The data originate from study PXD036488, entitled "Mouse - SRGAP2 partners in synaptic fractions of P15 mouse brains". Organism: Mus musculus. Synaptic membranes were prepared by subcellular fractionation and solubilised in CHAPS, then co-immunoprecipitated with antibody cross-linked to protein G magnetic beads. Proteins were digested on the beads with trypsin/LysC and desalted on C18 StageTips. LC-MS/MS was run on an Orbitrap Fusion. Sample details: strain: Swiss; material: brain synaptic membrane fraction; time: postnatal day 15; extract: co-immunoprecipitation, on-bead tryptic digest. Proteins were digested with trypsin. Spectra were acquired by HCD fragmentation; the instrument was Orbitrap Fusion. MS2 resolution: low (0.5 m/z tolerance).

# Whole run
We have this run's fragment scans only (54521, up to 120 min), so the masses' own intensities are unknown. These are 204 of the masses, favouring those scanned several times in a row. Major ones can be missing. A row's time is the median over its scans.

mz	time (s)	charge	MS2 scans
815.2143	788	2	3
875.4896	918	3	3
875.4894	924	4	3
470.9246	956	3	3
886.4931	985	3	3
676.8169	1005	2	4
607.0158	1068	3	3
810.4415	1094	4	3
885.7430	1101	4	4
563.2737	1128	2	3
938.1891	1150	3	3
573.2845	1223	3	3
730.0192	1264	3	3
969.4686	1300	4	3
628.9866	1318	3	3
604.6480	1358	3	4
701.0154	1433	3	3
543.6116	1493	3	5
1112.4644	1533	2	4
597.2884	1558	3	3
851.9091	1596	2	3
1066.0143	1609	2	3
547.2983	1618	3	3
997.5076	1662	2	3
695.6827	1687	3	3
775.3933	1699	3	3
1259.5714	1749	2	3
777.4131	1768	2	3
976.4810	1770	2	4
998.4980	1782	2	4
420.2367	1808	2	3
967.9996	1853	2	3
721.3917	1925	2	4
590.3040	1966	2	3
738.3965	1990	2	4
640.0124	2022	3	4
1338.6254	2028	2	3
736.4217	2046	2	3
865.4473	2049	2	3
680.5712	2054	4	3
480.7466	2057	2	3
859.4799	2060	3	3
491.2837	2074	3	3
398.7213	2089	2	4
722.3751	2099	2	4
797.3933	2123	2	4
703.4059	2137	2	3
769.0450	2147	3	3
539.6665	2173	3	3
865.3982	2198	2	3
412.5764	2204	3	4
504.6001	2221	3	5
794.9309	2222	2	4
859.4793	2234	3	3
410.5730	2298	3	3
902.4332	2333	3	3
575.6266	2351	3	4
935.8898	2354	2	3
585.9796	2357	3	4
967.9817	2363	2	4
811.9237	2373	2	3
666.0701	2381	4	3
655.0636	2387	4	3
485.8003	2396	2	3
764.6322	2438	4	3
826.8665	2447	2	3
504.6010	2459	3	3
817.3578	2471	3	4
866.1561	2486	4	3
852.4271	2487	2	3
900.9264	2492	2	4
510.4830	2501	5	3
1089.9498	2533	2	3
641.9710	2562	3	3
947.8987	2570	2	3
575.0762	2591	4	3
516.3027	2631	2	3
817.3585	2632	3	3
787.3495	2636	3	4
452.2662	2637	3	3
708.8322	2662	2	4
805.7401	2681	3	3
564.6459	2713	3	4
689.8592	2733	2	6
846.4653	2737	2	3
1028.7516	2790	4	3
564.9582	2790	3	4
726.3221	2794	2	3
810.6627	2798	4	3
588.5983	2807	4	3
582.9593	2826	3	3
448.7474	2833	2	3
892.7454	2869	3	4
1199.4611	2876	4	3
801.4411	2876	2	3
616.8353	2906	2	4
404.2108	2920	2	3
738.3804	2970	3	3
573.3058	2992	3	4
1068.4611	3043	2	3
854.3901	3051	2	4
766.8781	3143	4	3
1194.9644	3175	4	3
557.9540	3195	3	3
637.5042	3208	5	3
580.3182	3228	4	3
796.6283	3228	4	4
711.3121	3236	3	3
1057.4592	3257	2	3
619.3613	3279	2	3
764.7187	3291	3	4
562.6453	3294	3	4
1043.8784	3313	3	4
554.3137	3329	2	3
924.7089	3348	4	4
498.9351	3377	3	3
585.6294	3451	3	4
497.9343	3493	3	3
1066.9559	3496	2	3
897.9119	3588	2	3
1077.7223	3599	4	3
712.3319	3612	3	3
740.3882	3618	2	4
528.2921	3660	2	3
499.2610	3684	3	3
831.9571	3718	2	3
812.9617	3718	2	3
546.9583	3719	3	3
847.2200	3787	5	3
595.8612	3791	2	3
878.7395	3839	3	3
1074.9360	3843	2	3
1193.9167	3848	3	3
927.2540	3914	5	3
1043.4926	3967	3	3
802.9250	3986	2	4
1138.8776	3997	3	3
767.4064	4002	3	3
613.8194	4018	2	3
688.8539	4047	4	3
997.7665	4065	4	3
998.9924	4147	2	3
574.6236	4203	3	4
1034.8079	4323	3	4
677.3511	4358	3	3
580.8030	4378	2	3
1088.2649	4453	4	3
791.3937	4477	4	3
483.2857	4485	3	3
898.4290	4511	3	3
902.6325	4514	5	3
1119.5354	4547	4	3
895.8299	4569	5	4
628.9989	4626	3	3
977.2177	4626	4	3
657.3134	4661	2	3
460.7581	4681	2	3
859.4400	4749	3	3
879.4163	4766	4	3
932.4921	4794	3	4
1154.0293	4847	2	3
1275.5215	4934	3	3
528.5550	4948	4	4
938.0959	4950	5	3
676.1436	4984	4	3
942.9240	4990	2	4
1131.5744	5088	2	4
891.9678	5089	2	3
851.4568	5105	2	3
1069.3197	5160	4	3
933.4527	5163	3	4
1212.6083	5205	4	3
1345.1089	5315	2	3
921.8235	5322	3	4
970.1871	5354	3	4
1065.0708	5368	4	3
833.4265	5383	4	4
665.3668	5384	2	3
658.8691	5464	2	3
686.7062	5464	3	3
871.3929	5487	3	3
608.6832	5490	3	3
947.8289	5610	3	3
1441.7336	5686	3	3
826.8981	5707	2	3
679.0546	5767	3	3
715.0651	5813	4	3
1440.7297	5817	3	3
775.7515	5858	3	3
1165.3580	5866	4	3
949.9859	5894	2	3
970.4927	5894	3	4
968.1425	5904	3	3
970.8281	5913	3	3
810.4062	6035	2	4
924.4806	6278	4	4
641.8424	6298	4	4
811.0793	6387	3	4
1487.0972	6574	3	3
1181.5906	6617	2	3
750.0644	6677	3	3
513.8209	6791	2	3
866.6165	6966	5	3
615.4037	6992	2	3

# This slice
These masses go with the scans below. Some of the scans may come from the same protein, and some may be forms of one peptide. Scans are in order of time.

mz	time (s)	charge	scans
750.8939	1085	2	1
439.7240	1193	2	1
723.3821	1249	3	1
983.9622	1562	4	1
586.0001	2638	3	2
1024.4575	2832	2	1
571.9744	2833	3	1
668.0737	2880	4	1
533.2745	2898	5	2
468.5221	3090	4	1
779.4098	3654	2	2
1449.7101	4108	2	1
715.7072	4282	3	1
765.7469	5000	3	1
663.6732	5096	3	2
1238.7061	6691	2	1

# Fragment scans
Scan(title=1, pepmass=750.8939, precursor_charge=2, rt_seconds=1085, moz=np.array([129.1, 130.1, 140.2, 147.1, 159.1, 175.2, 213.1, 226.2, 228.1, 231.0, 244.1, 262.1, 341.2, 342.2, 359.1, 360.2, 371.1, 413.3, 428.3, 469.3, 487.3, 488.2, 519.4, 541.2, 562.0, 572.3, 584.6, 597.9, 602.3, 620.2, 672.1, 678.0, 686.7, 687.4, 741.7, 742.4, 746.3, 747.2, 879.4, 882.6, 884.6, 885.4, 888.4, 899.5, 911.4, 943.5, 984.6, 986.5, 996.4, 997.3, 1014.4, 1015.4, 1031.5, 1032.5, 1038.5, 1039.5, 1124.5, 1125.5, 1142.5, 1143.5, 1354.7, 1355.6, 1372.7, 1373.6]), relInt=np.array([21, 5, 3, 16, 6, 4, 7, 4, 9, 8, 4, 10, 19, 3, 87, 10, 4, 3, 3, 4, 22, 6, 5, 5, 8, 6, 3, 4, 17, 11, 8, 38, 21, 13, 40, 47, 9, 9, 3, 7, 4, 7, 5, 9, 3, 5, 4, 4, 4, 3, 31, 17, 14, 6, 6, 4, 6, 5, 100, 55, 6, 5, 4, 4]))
Call: ASSLSRPWEKPDK [almost certain]
Peaks accounted for:
y1 +K	147.1
y2 +D	262.1
y4 +KP	487.3
y7 +PWE	899.5
y9 +SR	1142.5
b6	602.3
b8 +PW	885.4
b9 +E	1014.4
b12 +KPD	1354.7
b12(2+)	678.0
y1-H2O	129.1
y2-H2O	244.1
y4-H2O	469.3
y8-NH3	1038.5
b3-H2O	228.1
b5-H2O	428.3
b9-H2O	996.4
a9	986.5
b4-H2O or y3-H2O	341.2
y3 or b4	359.1
prec-H2O(2+)	741.7
y4 iso1	488.2
b9 iso1	1015.4
y8-NH3 iso1	1039.5
y9 iso1	1143.5
b12 iso1	1355.6

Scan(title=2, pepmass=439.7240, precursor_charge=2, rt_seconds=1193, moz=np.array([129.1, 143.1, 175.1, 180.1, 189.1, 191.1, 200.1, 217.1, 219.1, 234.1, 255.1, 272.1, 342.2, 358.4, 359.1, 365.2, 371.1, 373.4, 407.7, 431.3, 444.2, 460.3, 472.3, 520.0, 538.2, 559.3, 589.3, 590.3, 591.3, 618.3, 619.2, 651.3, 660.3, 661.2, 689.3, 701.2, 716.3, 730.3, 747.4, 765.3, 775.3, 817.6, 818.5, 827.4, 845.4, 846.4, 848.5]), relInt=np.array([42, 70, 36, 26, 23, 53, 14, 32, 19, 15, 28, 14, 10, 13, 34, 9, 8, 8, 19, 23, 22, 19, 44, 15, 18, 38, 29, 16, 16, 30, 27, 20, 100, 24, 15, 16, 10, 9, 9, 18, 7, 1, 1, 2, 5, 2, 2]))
Call: SMTSLSPR [almost certain]
Peaks accounted for:
y1 +R	175.1
y2 +P	272.1
y3 +S	359.1
y4 +L	472.3
y5 +S	559.3
y6 +T	660.3
b2 +SM	219.1
y2-NH3	255.1
y3-NH3	342.2
b6-H2O	589.3
a2	191.1
y6 iso1	661.2

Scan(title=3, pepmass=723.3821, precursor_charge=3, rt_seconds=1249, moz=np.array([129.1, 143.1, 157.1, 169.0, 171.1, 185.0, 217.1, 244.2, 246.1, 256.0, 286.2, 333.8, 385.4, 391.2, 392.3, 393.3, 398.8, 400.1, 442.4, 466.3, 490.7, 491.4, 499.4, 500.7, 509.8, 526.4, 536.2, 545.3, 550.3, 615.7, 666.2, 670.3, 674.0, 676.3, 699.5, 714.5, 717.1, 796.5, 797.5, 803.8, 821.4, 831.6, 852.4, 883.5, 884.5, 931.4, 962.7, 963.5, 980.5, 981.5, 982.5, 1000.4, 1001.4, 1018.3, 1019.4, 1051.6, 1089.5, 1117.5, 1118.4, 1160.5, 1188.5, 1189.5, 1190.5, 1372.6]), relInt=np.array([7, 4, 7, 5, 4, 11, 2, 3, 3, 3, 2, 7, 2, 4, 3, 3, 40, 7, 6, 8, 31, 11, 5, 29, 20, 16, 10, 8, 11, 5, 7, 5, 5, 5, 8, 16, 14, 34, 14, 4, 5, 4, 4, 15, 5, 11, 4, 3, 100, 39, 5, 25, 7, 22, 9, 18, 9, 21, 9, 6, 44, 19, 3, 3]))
Call: VDRETNTDSVAPSPTVVRPK [almost certain]
Peaks accounted for:
y2 +PK	244.2
y3 +R	400.1
y4 +V	499.4
y6 +TV	699.5
y7 +P	796.5
y7(2+)	398.8
y8 +S	883.5
y8(2+)	442.4
y9 +P	980.5
y9(2+)	490.7
y10 +A	1051.6
y10(2+)	526.4
b8	931.4
b8(2+)	466.3
b9 +S	1018.3
b9(2+)	509.8
b10 +V	1117.5
b11 +A	1188.5
b13 +PS	1372.6
y1-H2O	129.1
b9-H2O	1000.4
b9-H2O(2+)	500.7
b10-H2O(2+)	550.3
a10	1089.5
y7 iso1	797.5
y8 iso1	884.5
y9 iso1	981.5
b9 iso1	1019.4
b10 iso1	1118.4
b11 iso1	1189.5

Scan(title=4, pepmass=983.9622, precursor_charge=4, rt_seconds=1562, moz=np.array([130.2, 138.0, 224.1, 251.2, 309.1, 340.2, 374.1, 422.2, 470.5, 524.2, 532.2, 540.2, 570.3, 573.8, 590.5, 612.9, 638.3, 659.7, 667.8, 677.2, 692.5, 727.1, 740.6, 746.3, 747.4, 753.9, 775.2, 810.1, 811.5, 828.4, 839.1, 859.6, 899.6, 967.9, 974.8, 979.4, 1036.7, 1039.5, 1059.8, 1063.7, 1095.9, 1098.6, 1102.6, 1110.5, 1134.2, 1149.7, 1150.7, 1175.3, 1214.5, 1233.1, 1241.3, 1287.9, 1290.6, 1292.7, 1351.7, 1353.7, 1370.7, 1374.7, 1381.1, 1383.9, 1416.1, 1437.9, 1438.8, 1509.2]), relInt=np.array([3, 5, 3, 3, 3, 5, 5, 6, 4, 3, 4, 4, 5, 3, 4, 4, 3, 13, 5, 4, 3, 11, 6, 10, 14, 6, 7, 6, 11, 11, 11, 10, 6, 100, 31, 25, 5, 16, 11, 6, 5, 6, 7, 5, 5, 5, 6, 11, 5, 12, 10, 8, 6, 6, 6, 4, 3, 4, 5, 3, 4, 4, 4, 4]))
Call: RPQYSNPPVQGEVMEGADNQGAGEQGRPVRQNM[+15.9949]YR with an M+1 precursor [about even]; alternatively RPQYSNPPVQGEVMEGADN[+0.9840]QGAGEQGRPVRQNM[+15.9949]YR [less likely]; alternatively RPQYSNPPVQGEVMEGADNQ[+0.9840]GAGEQGRPVRQNM[+15.9949]YR [less likely]
Peaks accounted for, assuming the first:
y8(2+)	540.2
y10 +GR	1292.7
y17(3+)	659.7
y20(2+) +GAD	1110.5
y21(2+) +E	1175.3
b6	746.3
b7(2+) +P	422.2
b9 +PV	1039.5
b11(2+) +QG	612.9
b12 +E	1353.7
y5 or b13(2+)	727.1
prec-H2O(4+)	979.4

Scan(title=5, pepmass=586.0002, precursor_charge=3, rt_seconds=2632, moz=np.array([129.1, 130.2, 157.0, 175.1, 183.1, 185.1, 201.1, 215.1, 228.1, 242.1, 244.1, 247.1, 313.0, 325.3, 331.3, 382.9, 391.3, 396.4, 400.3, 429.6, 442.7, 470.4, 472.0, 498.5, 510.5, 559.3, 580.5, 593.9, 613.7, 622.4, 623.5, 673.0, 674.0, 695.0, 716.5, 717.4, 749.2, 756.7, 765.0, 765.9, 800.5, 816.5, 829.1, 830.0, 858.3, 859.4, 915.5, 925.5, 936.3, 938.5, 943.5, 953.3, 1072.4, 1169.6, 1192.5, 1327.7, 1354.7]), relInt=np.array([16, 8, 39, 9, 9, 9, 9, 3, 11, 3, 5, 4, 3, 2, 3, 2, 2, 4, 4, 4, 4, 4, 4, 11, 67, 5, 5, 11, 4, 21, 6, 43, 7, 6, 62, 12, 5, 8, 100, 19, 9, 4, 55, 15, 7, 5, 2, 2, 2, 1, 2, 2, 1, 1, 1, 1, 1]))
Call: VGAPSTGPFLRGNTIIR [almost certain]
Peaks accounted for:
y1 +R	175.1
y3(2+) +II	201.1
y10(2+)	593.9
y10(3+)	396.4
y11(2+) +G	622.4
y12(2+) +T	673.0
y13(2+) +S	716.5
y14(2+) +P	765.0
y14(3+)	510.5
y15(2+) +A	800.5
y16(2+) +G	829.1
b2 +VG	157.0
b3 +A	228.1
a2	129.1

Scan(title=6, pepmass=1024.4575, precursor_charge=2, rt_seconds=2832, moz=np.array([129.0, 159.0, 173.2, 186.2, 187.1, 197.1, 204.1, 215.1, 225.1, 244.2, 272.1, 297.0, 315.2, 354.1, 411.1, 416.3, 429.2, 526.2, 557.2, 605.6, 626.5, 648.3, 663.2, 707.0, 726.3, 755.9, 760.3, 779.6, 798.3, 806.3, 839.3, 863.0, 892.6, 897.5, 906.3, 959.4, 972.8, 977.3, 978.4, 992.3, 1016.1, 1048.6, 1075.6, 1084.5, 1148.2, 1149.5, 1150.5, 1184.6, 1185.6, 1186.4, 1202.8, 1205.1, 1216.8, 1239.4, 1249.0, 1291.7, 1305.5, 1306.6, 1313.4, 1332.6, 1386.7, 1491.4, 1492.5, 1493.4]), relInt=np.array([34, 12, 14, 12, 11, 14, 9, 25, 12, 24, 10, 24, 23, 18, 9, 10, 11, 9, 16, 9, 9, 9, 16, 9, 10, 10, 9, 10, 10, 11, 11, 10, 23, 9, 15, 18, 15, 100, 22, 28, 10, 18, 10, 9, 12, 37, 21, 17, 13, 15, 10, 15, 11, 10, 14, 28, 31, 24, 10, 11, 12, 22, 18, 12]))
Call: EIEGQWGVTAAEEEEENK [almost certain]
Peaks accounted for:
y5	648.3
y7 +EE	906.3
y8 +A	977.3
y10 +TA	1149.5
y12 +GV	1305.5
b4	429.2
b5 +Q	557.2
y1-H2O	129.0
y6-NH3	760.3
y8-H2O	959.4
b2-H2O	225.1
b3-H2O	354.1
b4-H2O	411.1
b6-NH3	726.3
a2	215.1
imm. W	159.0
y8 iso1	978.4
y10 iso1	1150.5
y12 iso1	1306.6

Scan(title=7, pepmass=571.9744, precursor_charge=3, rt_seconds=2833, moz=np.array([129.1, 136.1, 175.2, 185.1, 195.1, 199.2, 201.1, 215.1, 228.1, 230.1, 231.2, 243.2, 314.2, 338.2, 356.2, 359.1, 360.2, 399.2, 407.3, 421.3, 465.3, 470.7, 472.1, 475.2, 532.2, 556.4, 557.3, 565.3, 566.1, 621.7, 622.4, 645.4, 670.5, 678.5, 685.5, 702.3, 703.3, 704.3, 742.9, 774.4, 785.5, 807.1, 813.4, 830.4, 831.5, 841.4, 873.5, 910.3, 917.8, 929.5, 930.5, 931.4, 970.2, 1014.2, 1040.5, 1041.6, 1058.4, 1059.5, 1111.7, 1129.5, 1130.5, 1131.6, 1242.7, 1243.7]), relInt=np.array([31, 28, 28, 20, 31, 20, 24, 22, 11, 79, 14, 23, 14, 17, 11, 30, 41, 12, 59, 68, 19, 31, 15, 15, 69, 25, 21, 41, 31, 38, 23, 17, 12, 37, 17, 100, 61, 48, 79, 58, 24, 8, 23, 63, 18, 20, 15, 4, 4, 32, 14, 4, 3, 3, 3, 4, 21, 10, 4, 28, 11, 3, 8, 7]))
Call: TQELLAEVQGLGDGKR [almost certain]
Peaks accounted for:
y1 +R	175.2
y3 +GK	360.2
y4 +D	475.2
y5 +G	532.2
y6 +L	645.4
y7 +G	702.3
y8 +Q	830.4
y9 +V	929.5
y9(2+)	465.3
y10 +E	1058.4
y11 +A	1129.5
y11(2+)	565.3
y12 +L	1242.7
y12(2+)	621.7
y13(2+) +L	678.5
y14(2+) +E	742.9
y15(2+) +Q	807.1
b2 +TQ	230.1
b3 +E	359.1
b4 +L	472.1
b7 +LAE	785.5
y8-NH3	813.4
y10-H2O	1040.5
y11-H2O(2+)	556.4
y8 iso1	831.5
y9 iso1	930.5
y10 iso1	1059.5
y11 iso1	1130.5
y12 iso1	1243.7

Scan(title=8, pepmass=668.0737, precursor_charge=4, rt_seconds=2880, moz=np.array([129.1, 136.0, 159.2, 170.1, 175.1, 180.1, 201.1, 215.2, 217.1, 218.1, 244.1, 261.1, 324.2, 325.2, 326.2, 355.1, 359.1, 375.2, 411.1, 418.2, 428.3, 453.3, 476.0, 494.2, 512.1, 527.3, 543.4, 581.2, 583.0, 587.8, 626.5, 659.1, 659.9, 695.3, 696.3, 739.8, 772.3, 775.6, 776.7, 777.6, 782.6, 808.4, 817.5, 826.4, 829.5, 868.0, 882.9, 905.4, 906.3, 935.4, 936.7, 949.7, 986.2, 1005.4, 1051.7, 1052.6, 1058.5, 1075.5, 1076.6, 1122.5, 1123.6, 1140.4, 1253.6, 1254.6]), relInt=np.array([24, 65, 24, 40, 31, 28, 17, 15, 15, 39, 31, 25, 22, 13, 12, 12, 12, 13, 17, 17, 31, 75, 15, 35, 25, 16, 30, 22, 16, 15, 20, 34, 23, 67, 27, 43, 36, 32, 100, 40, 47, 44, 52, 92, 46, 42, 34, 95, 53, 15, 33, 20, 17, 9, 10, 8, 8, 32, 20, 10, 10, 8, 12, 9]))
Call: DAHSTPYYYARPQTLPLNYQDR [almost certain]
Peaks accounted for:
y1 +R	175.1
y3 +QD	418.2
y4 +Y	581.2
y5 +N	695.3
y6 +L	808.4
y7 +P	905.4
y7(2+)	453.3
y14(2+)	868.0
y15(2+) +Y	949.7
b3 +DAH	324.2
b4 +S	411.1
b5 +T	512.1
b7 +PY	772.3
b8 +Y	935.4
b13(2+)	775.6
b14(2+) +T	826.4
b15(2+) +L	882.9
b17(3+) +PL	659.1
b5-H2O	494.2
b14-H2O(2+)	817.5
a2	159.2
imm. Y	136.0
y5 iso1	696.3
y7 iso1	906.3

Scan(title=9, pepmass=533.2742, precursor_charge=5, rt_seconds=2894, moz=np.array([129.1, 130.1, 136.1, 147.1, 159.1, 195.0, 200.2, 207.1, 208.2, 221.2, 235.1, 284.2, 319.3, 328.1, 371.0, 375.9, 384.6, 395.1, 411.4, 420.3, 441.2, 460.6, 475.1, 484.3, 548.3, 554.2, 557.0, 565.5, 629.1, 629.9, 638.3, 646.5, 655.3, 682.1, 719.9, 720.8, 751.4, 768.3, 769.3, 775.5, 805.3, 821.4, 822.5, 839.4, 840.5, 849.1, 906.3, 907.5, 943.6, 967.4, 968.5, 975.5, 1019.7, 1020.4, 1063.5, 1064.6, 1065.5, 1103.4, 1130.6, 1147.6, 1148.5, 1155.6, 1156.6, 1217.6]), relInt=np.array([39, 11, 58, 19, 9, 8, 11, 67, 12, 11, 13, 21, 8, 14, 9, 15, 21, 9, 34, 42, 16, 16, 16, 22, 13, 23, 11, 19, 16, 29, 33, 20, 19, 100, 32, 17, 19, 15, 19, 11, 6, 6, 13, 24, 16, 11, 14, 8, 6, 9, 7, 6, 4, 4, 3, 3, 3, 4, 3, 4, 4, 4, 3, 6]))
Call: QQRLELAQQEYQQLHAVWEHK [almost certain]
Peaks accounted for:
y1 +K	147.1
y2 +H	284.2
y6	769.3
y7 +H	906.3
y8 +L	1019.7
y9 +Q	1147.6
y10(2+) +Q	638.3
y11(2+) +Y	719.9
b5	655.3
b5(2+)	328.1
b6 +L	768.3
b6(2+)	384.6
b7 +A	839.4
b7(2+)	420.3
b8 +Q	967.4
b8(2+)	484.3
b9(2+) +Q	548.3
y1-H2O	129.1
y9-NH3	1130.6
y12-H2O(2+)	775.5
b7-H2O	821.4
b3(2+) or y3(2+)	207.1
b3-H2O or y3-H2O	395.1
b6-NH3 or y6-H2O	751.4
b13(2+) or b7-NH3	822.5
imm. Y	136.1
imm. W	159.1
b7 iso1	840.5
y7 iso1	907.5
y9 iso1	1148.5

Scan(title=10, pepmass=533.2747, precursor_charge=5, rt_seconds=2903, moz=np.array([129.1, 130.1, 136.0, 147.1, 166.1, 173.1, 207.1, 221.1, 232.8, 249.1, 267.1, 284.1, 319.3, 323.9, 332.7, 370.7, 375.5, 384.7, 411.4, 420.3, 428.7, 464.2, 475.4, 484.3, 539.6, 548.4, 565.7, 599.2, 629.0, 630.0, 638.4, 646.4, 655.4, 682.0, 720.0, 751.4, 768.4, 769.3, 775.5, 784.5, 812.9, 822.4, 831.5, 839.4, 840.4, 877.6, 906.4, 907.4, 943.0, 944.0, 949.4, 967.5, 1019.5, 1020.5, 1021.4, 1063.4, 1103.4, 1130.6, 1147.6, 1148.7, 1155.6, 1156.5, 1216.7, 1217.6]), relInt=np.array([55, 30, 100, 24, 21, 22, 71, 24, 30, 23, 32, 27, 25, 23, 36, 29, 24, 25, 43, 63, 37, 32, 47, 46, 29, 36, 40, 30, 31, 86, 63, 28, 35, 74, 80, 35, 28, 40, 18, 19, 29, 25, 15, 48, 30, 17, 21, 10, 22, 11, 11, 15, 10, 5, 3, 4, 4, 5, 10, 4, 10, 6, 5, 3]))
The same precursor as scan 9 and at about the same time. Shared peaks include that scan's y1, y2, y6, y7, y8, y9, y10(2+) and y11(2+).
Call: QQRLELAQQEYQQLHAVWEHK [almost certain]
Peaks accounted for:
y1 +K	147.1
y2 +H	284.1
y4 +WE	599.2
y6 +AV	769.3
y7 +H	906.4
y8 +L	1019.5
y9 +Q	1147.6
y10(2+) +Q	638.4
y11(2+) +Y	720.0
y12(2+) +E	784.5
b5	655.4
b6 +L	768.4
b6(2+)	384.7
b7 +A	839.4
b7(2+)	420.3
b8 +Q	967.5
b8(2+)	484.3
b9(2+) +Q	548.4
y9-NH3	1130.6
y12-H2O(2+)	775.5
b8-H2O	949.4
y1-H2O or b2(2+)	129.1
b3(2+) or y3(2+)	207.1
b13(2+) or b7-NH3	822.4
imm. Y	136.0
b7 iso1	840.4
y7 iso1	907.4
y8 iso1	1020.5
y9 iso1	1148.7

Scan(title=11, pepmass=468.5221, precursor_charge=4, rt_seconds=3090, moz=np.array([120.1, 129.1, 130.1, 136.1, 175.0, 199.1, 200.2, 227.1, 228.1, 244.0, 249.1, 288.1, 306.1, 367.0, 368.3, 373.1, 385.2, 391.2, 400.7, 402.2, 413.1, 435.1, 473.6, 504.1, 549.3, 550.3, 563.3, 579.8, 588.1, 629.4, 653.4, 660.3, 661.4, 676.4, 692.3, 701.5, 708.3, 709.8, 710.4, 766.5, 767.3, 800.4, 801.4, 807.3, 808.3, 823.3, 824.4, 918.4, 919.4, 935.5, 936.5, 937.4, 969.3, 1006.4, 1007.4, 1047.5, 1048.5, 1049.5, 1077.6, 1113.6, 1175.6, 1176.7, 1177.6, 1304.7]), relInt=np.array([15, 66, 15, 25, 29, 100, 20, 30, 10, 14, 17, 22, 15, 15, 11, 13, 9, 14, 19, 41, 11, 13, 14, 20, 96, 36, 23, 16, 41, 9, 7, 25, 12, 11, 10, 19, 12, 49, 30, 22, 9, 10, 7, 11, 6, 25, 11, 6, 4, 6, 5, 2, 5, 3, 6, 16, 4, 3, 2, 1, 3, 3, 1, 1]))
Call: LILINEKEELLKEMR [almost certain]
Peaks accounted for:
y1 +R	175.0
y2 +M	306.1
y3 +E	435.1
y4 +K	563.3
y5 +L	676.4
y7 +EL	918.4
y8 +E	1047.5
y9 +K	1175.6
y9(2+)	588.1
y10 +E	1304.7
y11(2+) +N	709.8
y12(2+) +I	766.5
y13(2+) +L	823.3
b2 +LI	227.1
b7(2+)	413.1
y2-H2O	288.1
b8-H2O	935.5
a2	199.1
y11(3+) or b12-H2O(3+)	473.6
y13(3+) or b5-H2O	549.3
y9-NH3(2+) or y9-H2O(2+)	579.8
y7 iso1	919.4
y8 iso1	1048.5

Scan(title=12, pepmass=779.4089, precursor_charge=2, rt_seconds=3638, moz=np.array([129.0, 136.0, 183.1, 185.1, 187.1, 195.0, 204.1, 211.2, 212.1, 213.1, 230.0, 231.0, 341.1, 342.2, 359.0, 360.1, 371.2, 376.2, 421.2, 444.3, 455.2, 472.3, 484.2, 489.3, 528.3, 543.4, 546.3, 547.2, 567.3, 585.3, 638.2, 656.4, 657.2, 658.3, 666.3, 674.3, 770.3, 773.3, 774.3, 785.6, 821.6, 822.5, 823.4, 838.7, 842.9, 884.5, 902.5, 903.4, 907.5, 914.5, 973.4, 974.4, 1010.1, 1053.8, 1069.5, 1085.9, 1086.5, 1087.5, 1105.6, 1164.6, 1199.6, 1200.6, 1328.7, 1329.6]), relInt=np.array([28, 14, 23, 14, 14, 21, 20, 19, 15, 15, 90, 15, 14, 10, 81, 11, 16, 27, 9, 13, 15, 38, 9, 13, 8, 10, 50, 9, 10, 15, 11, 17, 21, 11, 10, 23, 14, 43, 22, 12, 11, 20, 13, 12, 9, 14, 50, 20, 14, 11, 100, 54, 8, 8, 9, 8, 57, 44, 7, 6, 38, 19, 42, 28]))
Relative to scan 7, the neutral mass is about 156.10 Da lighter. The peaks in common include scan 7's b2, b3 and b4. Moved by the same mass: that scan's y3 to 204.1 (y2 here), y5 to 376.2 (y4 here), y6 to 489.3 (y5 here), y7 to 546.3 (y6 here), y8 to 674.3 (y7 here).
Call: TQELLAEVQGLGDGK [almost certain]
Peaks accounted for:
y2 +GK	204.1
y4 +GD	376.2
y5 +L	489.3
y6 +G	546.3
y7 +Q	674.3
y8 +V	773.3
y9 +E	902.5
y10 +A	973.4
y11 +L	1086.5
y12 +L	1199.6
y13 +E	1328.7
b2 +TQ	230.0
b3 +E	359.0
b4 +L	472.3
b5 +L	585.3
b6 +A	656.4
b8 +EV	884.5
b10 +QG	1069.5
y1-H2O	129.0
y2-NH3	187.1
y6-H2O	528.3
y7-NH3	657.2
b3-H2O	341.1
b4-NH3	455.2
b5-H2O	567.3
b6-H2O	638.2
b11-H2O	1164.6
a4	444.3
prec-H2O(2+)	770.3
b3 iso1	360.1
y6 iso1	547.2
y7-NH3 iso1	658.3
y8 iso1	774.3
y9 iso1	903.4
y10 iso1	974.4
y11 iso1	1087.5
y12 iso1	1200.6
y13 iso1	1329.6

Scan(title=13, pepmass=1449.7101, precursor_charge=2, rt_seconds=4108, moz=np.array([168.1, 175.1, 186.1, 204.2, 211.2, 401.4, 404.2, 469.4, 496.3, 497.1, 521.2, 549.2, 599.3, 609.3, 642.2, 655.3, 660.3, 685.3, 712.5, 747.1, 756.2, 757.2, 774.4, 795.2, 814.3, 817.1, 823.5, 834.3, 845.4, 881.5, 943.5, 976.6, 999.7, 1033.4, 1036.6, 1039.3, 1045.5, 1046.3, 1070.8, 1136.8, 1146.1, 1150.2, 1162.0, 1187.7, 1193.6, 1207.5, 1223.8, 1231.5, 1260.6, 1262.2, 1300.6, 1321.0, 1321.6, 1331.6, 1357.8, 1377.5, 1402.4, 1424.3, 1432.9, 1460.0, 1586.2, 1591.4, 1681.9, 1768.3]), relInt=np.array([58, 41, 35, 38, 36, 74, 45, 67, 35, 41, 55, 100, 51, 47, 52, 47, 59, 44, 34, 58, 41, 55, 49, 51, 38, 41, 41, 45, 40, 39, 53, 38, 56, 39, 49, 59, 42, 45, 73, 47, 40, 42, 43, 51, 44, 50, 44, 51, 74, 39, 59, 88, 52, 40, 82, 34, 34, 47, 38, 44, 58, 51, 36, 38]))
Call: SIEALLEAGQAQDIQASQAEANQQQTR [almost certain]
Peaks accounted for:
y1 +R	175.1
y3 +QT	404.2
y5 +QQ	660.3
y6 +N	774.4
y7 +A	845.4
y9 +AE	1045.5
y11 +SQ	1260.6
y12 +A	1331.6
y19(2+)	1036.6
y21(2+) +EA	1136.8
b4	401.4
b7 +LLE	756.2
b5-H2O	496.3
b6-H2O	609.3
b12-H2O or y22(2+)	1193.6

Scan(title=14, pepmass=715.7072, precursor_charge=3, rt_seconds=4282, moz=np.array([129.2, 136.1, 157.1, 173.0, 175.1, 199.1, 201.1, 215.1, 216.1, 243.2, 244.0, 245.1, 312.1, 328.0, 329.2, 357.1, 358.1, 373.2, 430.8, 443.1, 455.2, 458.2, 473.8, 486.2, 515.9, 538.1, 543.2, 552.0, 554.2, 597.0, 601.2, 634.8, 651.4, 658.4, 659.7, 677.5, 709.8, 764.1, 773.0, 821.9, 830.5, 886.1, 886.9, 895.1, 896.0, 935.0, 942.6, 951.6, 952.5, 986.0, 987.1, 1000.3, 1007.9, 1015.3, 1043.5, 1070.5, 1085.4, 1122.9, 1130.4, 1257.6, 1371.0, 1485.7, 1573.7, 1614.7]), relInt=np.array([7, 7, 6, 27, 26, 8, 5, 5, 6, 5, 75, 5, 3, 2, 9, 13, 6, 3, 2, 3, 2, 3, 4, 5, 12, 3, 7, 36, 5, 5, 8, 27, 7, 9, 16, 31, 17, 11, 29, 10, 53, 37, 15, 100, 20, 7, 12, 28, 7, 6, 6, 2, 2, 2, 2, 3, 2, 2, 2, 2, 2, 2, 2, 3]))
Call: DGAIEDIITDLRNQPYRR [almost certain]
Peaks accounted for:
y1 +R	175.1
y8(2+)	552.0
y10(2+) +TD	659.7
y12(2+) +II	773.0
y12(3+)	515.9
y13(2+) +D	830.5
y14(2+) +E	895.1
y14(3+)	597.0
y15(2+) +I	951.6
y15(3+)	634.8
y16(2+) +A	987.1
y16(3+)	658.4
y17(3+) +G	677.5
b2 +DG	173.0
b3 +A	244.0
b4 +I	357.1
b5 +E	486.2
b6 +D	601.2
b10	1043.5
b17(2+)	986.0
y1-H2O	157.1
y12-H2O(2+)	764.1
y14-H2O(2+)	886.1
y15-H2O(2+)	942.6
a3	216.1
a4	329.2
a5	458.2
y13-NH3(2+) or y13-H2O(2+)	821.9
prec-H2O(3+)	709.8
imm. Y	136.1

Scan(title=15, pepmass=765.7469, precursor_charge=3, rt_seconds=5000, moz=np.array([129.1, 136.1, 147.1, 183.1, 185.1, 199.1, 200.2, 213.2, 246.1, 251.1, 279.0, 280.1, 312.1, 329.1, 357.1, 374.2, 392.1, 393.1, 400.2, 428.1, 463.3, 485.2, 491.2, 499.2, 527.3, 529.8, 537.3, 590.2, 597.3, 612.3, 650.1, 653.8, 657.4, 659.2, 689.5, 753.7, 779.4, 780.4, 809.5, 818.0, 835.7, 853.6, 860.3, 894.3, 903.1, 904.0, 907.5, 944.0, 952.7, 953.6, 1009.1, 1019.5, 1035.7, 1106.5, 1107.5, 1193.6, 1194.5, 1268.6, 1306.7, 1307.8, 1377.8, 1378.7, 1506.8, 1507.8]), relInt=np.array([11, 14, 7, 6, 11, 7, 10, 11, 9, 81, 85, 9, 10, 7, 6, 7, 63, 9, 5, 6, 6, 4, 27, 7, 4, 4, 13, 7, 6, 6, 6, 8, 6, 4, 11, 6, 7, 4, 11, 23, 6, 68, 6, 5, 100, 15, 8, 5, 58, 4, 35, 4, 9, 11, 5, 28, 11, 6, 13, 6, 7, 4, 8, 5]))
Call: DYLVVAQEALSAQKEIYQVK [almost certain]
Peaks accounted for:
y1 +K	147.1
y2 +V	246.1
y3 +Q	374.2
y4 +Y	537.3
y6 +EI	779.4
y7 +K	907.5
y8 +Q	1035.7
y9 +A	1106.5
y10 +S	1193.6
y10(2+)	597.3
y11 +L	1306.7
y11(2+)	653.8
y12 +A	1377.8
y12(2+)	689.5
y13 +E	1506.8
y14(2+) +Q	818.0
y15(2+) +A	853.6
y16(2+) +V	903.1
y17(2+) +V	952.7
y18(2+) +L	1009.1
b2 +DY	279.0
b3 +L	392.1
b4 +V	491.2
b5 +V	590.2
y1-H2O	129.1
y3-NH3	357.1
a2	251.1
a4	463.3
imm. Y	136.1
b3 iso1	393.1
y6 iso1	780.4
y9 iso1	1107.5
y10 iso1	1194.5
y11 iso1	1307.8
y12 iso1	1378.7
y13 iso1	1507.8

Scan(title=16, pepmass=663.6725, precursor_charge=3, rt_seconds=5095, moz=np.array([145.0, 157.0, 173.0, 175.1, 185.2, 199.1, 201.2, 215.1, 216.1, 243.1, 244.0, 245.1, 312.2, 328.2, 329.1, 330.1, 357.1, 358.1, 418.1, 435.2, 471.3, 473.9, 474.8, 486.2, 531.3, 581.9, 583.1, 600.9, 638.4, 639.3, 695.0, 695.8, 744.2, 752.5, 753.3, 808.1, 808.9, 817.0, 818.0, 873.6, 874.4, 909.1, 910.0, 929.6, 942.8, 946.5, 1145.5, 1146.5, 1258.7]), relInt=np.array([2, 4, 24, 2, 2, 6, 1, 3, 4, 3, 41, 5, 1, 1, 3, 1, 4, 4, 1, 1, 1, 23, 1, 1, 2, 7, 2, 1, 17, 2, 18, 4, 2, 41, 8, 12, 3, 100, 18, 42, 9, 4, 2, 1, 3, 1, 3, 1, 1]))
Against scan 14, the neutral mass is about 156.10 Da lighter. The peaks in common include scan 14's b2, b3, b4 and y1. Shifted by that mass, divided by the ion's charge: that scan's y8(2+) to 473.9 (y7(2+) here), y10(2+) to 581.9 (y9(2+) here), y12(2+) to 695.0 (y11(2+) here), y13(2+) to 752.5 (y12(2+) here), y14(2+) to 817.0 (y13(2+) here).
Call: DGAIEDIITDLRNQPYR [almost certain]
Peaks accounted for:
y1 +R	175.1
y7(2+)	473.9
y8(2+) +D	531.3
y9(2+) +T	581.9
y10(2+) +I	638.4
y11(2+) +I	695.0
y12(2+) +D	752.5
y13(2+) +E	817.0
y14(2+) +I	873.6
y15(2+) +A	909.1
b2 +DG	173.0
b3 +A	244.0
b4 +I	357.1
y1-H2O	157.0
y9-NH3	1145.5
y13-H2O(2+)	808.1
a2	145.0
a3	216.1
a4	329.1
y9-NH3 iso1	1146.5

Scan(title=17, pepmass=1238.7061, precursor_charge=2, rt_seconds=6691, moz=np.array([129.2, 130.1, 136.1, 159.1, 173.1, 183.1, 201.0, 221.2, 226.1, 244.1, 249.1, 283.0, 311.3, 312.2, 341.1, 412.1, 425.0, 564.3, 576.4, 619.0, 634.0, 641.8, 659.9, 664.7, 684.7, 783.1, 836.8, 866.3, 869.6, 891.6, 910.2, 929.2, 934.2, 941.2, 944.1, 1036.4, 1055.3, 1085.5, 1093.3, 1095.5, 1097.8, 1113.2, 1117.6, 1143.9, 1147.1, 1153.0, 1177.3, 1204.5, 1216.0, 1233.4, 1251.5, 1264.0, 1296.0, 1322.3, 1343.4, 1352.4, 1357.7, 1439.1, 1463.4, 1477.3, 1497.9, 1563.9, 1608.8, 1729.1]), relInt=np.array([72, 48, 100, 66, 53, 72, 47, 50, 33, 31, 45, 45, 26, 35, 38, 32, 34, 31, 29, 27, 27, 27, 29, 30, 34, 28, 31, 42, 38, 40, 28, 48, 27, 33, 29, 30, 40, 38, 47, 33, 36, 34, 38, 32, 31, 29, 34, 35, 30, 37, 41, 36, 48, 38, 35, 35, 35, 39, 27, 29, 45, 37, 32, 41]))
Call: unassigned

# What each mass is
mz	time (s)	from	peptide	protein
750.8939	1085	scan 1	ASSLSRPWEKPDK	Plekho1
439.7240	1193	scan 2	SMTSLSPR	Wwc1
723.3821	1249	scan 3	VDRETNTDSVAPSPTVVRPK	Wwc1
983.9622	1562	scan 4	RPQYSNPPVQGEVMEGADNQGAGEQGRPVRQNM[+15.9949]YR with an M+1 precursor (only a guess)	Ybx1, if the peptide is right
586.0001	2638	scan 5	VGAPSTGPFLRGNTIIR	Wwc1
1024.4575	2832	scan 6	EIEGQWGVTAAEEEEENK	Tubgcp3
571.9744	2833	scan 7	TQELLAEVQGLGDGKR	Plekho1
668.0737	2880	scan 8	DAHSTPYYYARPQTLPLNYQDR	Tubgcp3
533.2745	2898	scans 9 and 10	QQRLELAQQEYQQLHAVWEHK	Wwc1
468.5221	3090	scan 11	LILINEKEELLKEMR	Wwc1
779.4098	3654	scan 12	TQELLAEVQGLGDGK	Plekho1
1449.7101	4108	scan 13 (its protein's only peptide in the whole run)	SIEALLEAGQAQDIQASQAEANQQQTR	Rrbp1 (rests on one peptide)
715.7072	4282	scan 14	DGAIEDIITDLRNQPYRR	Fmnl2
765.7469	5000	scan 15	DYLVVAQEALSAQKEIYQVK	Wwc1
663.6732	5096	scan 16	DGAIEDIITDLRNQPYR	Fmnl2
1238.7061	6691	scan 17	unknown	-

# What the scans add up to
- Scans 1, 7 and 12: 3 peptides of Pleckstrin homology domain-containing family O member 1 (Plekho1, Q9JIY0). These scans cover residues 236-248 and 318-333 of its 408 residues.
- Scans 2, 3, 5, 9, 10, 11 and 15: 6 peptides of Protein KIBRA (Wwc1, Q5SXA9). These scans cover residues 98-138, 341-355, 530-537, 879-898 and 902-918 of its 1104 residues.
- Scans 6 and 8: 2 peptides of Gamma-tubulin complex component 3 (Tubgcp3, P58854). These scans cover residues 125-146 and 812-829 of its 905 residues.
- Scans 14 and 16: 2 peptides of Isoform 3 of Formin-like protein 2 (Fmnl2, A2APV2-3). These scans cover residues 1047-1064 of its 1091 residues.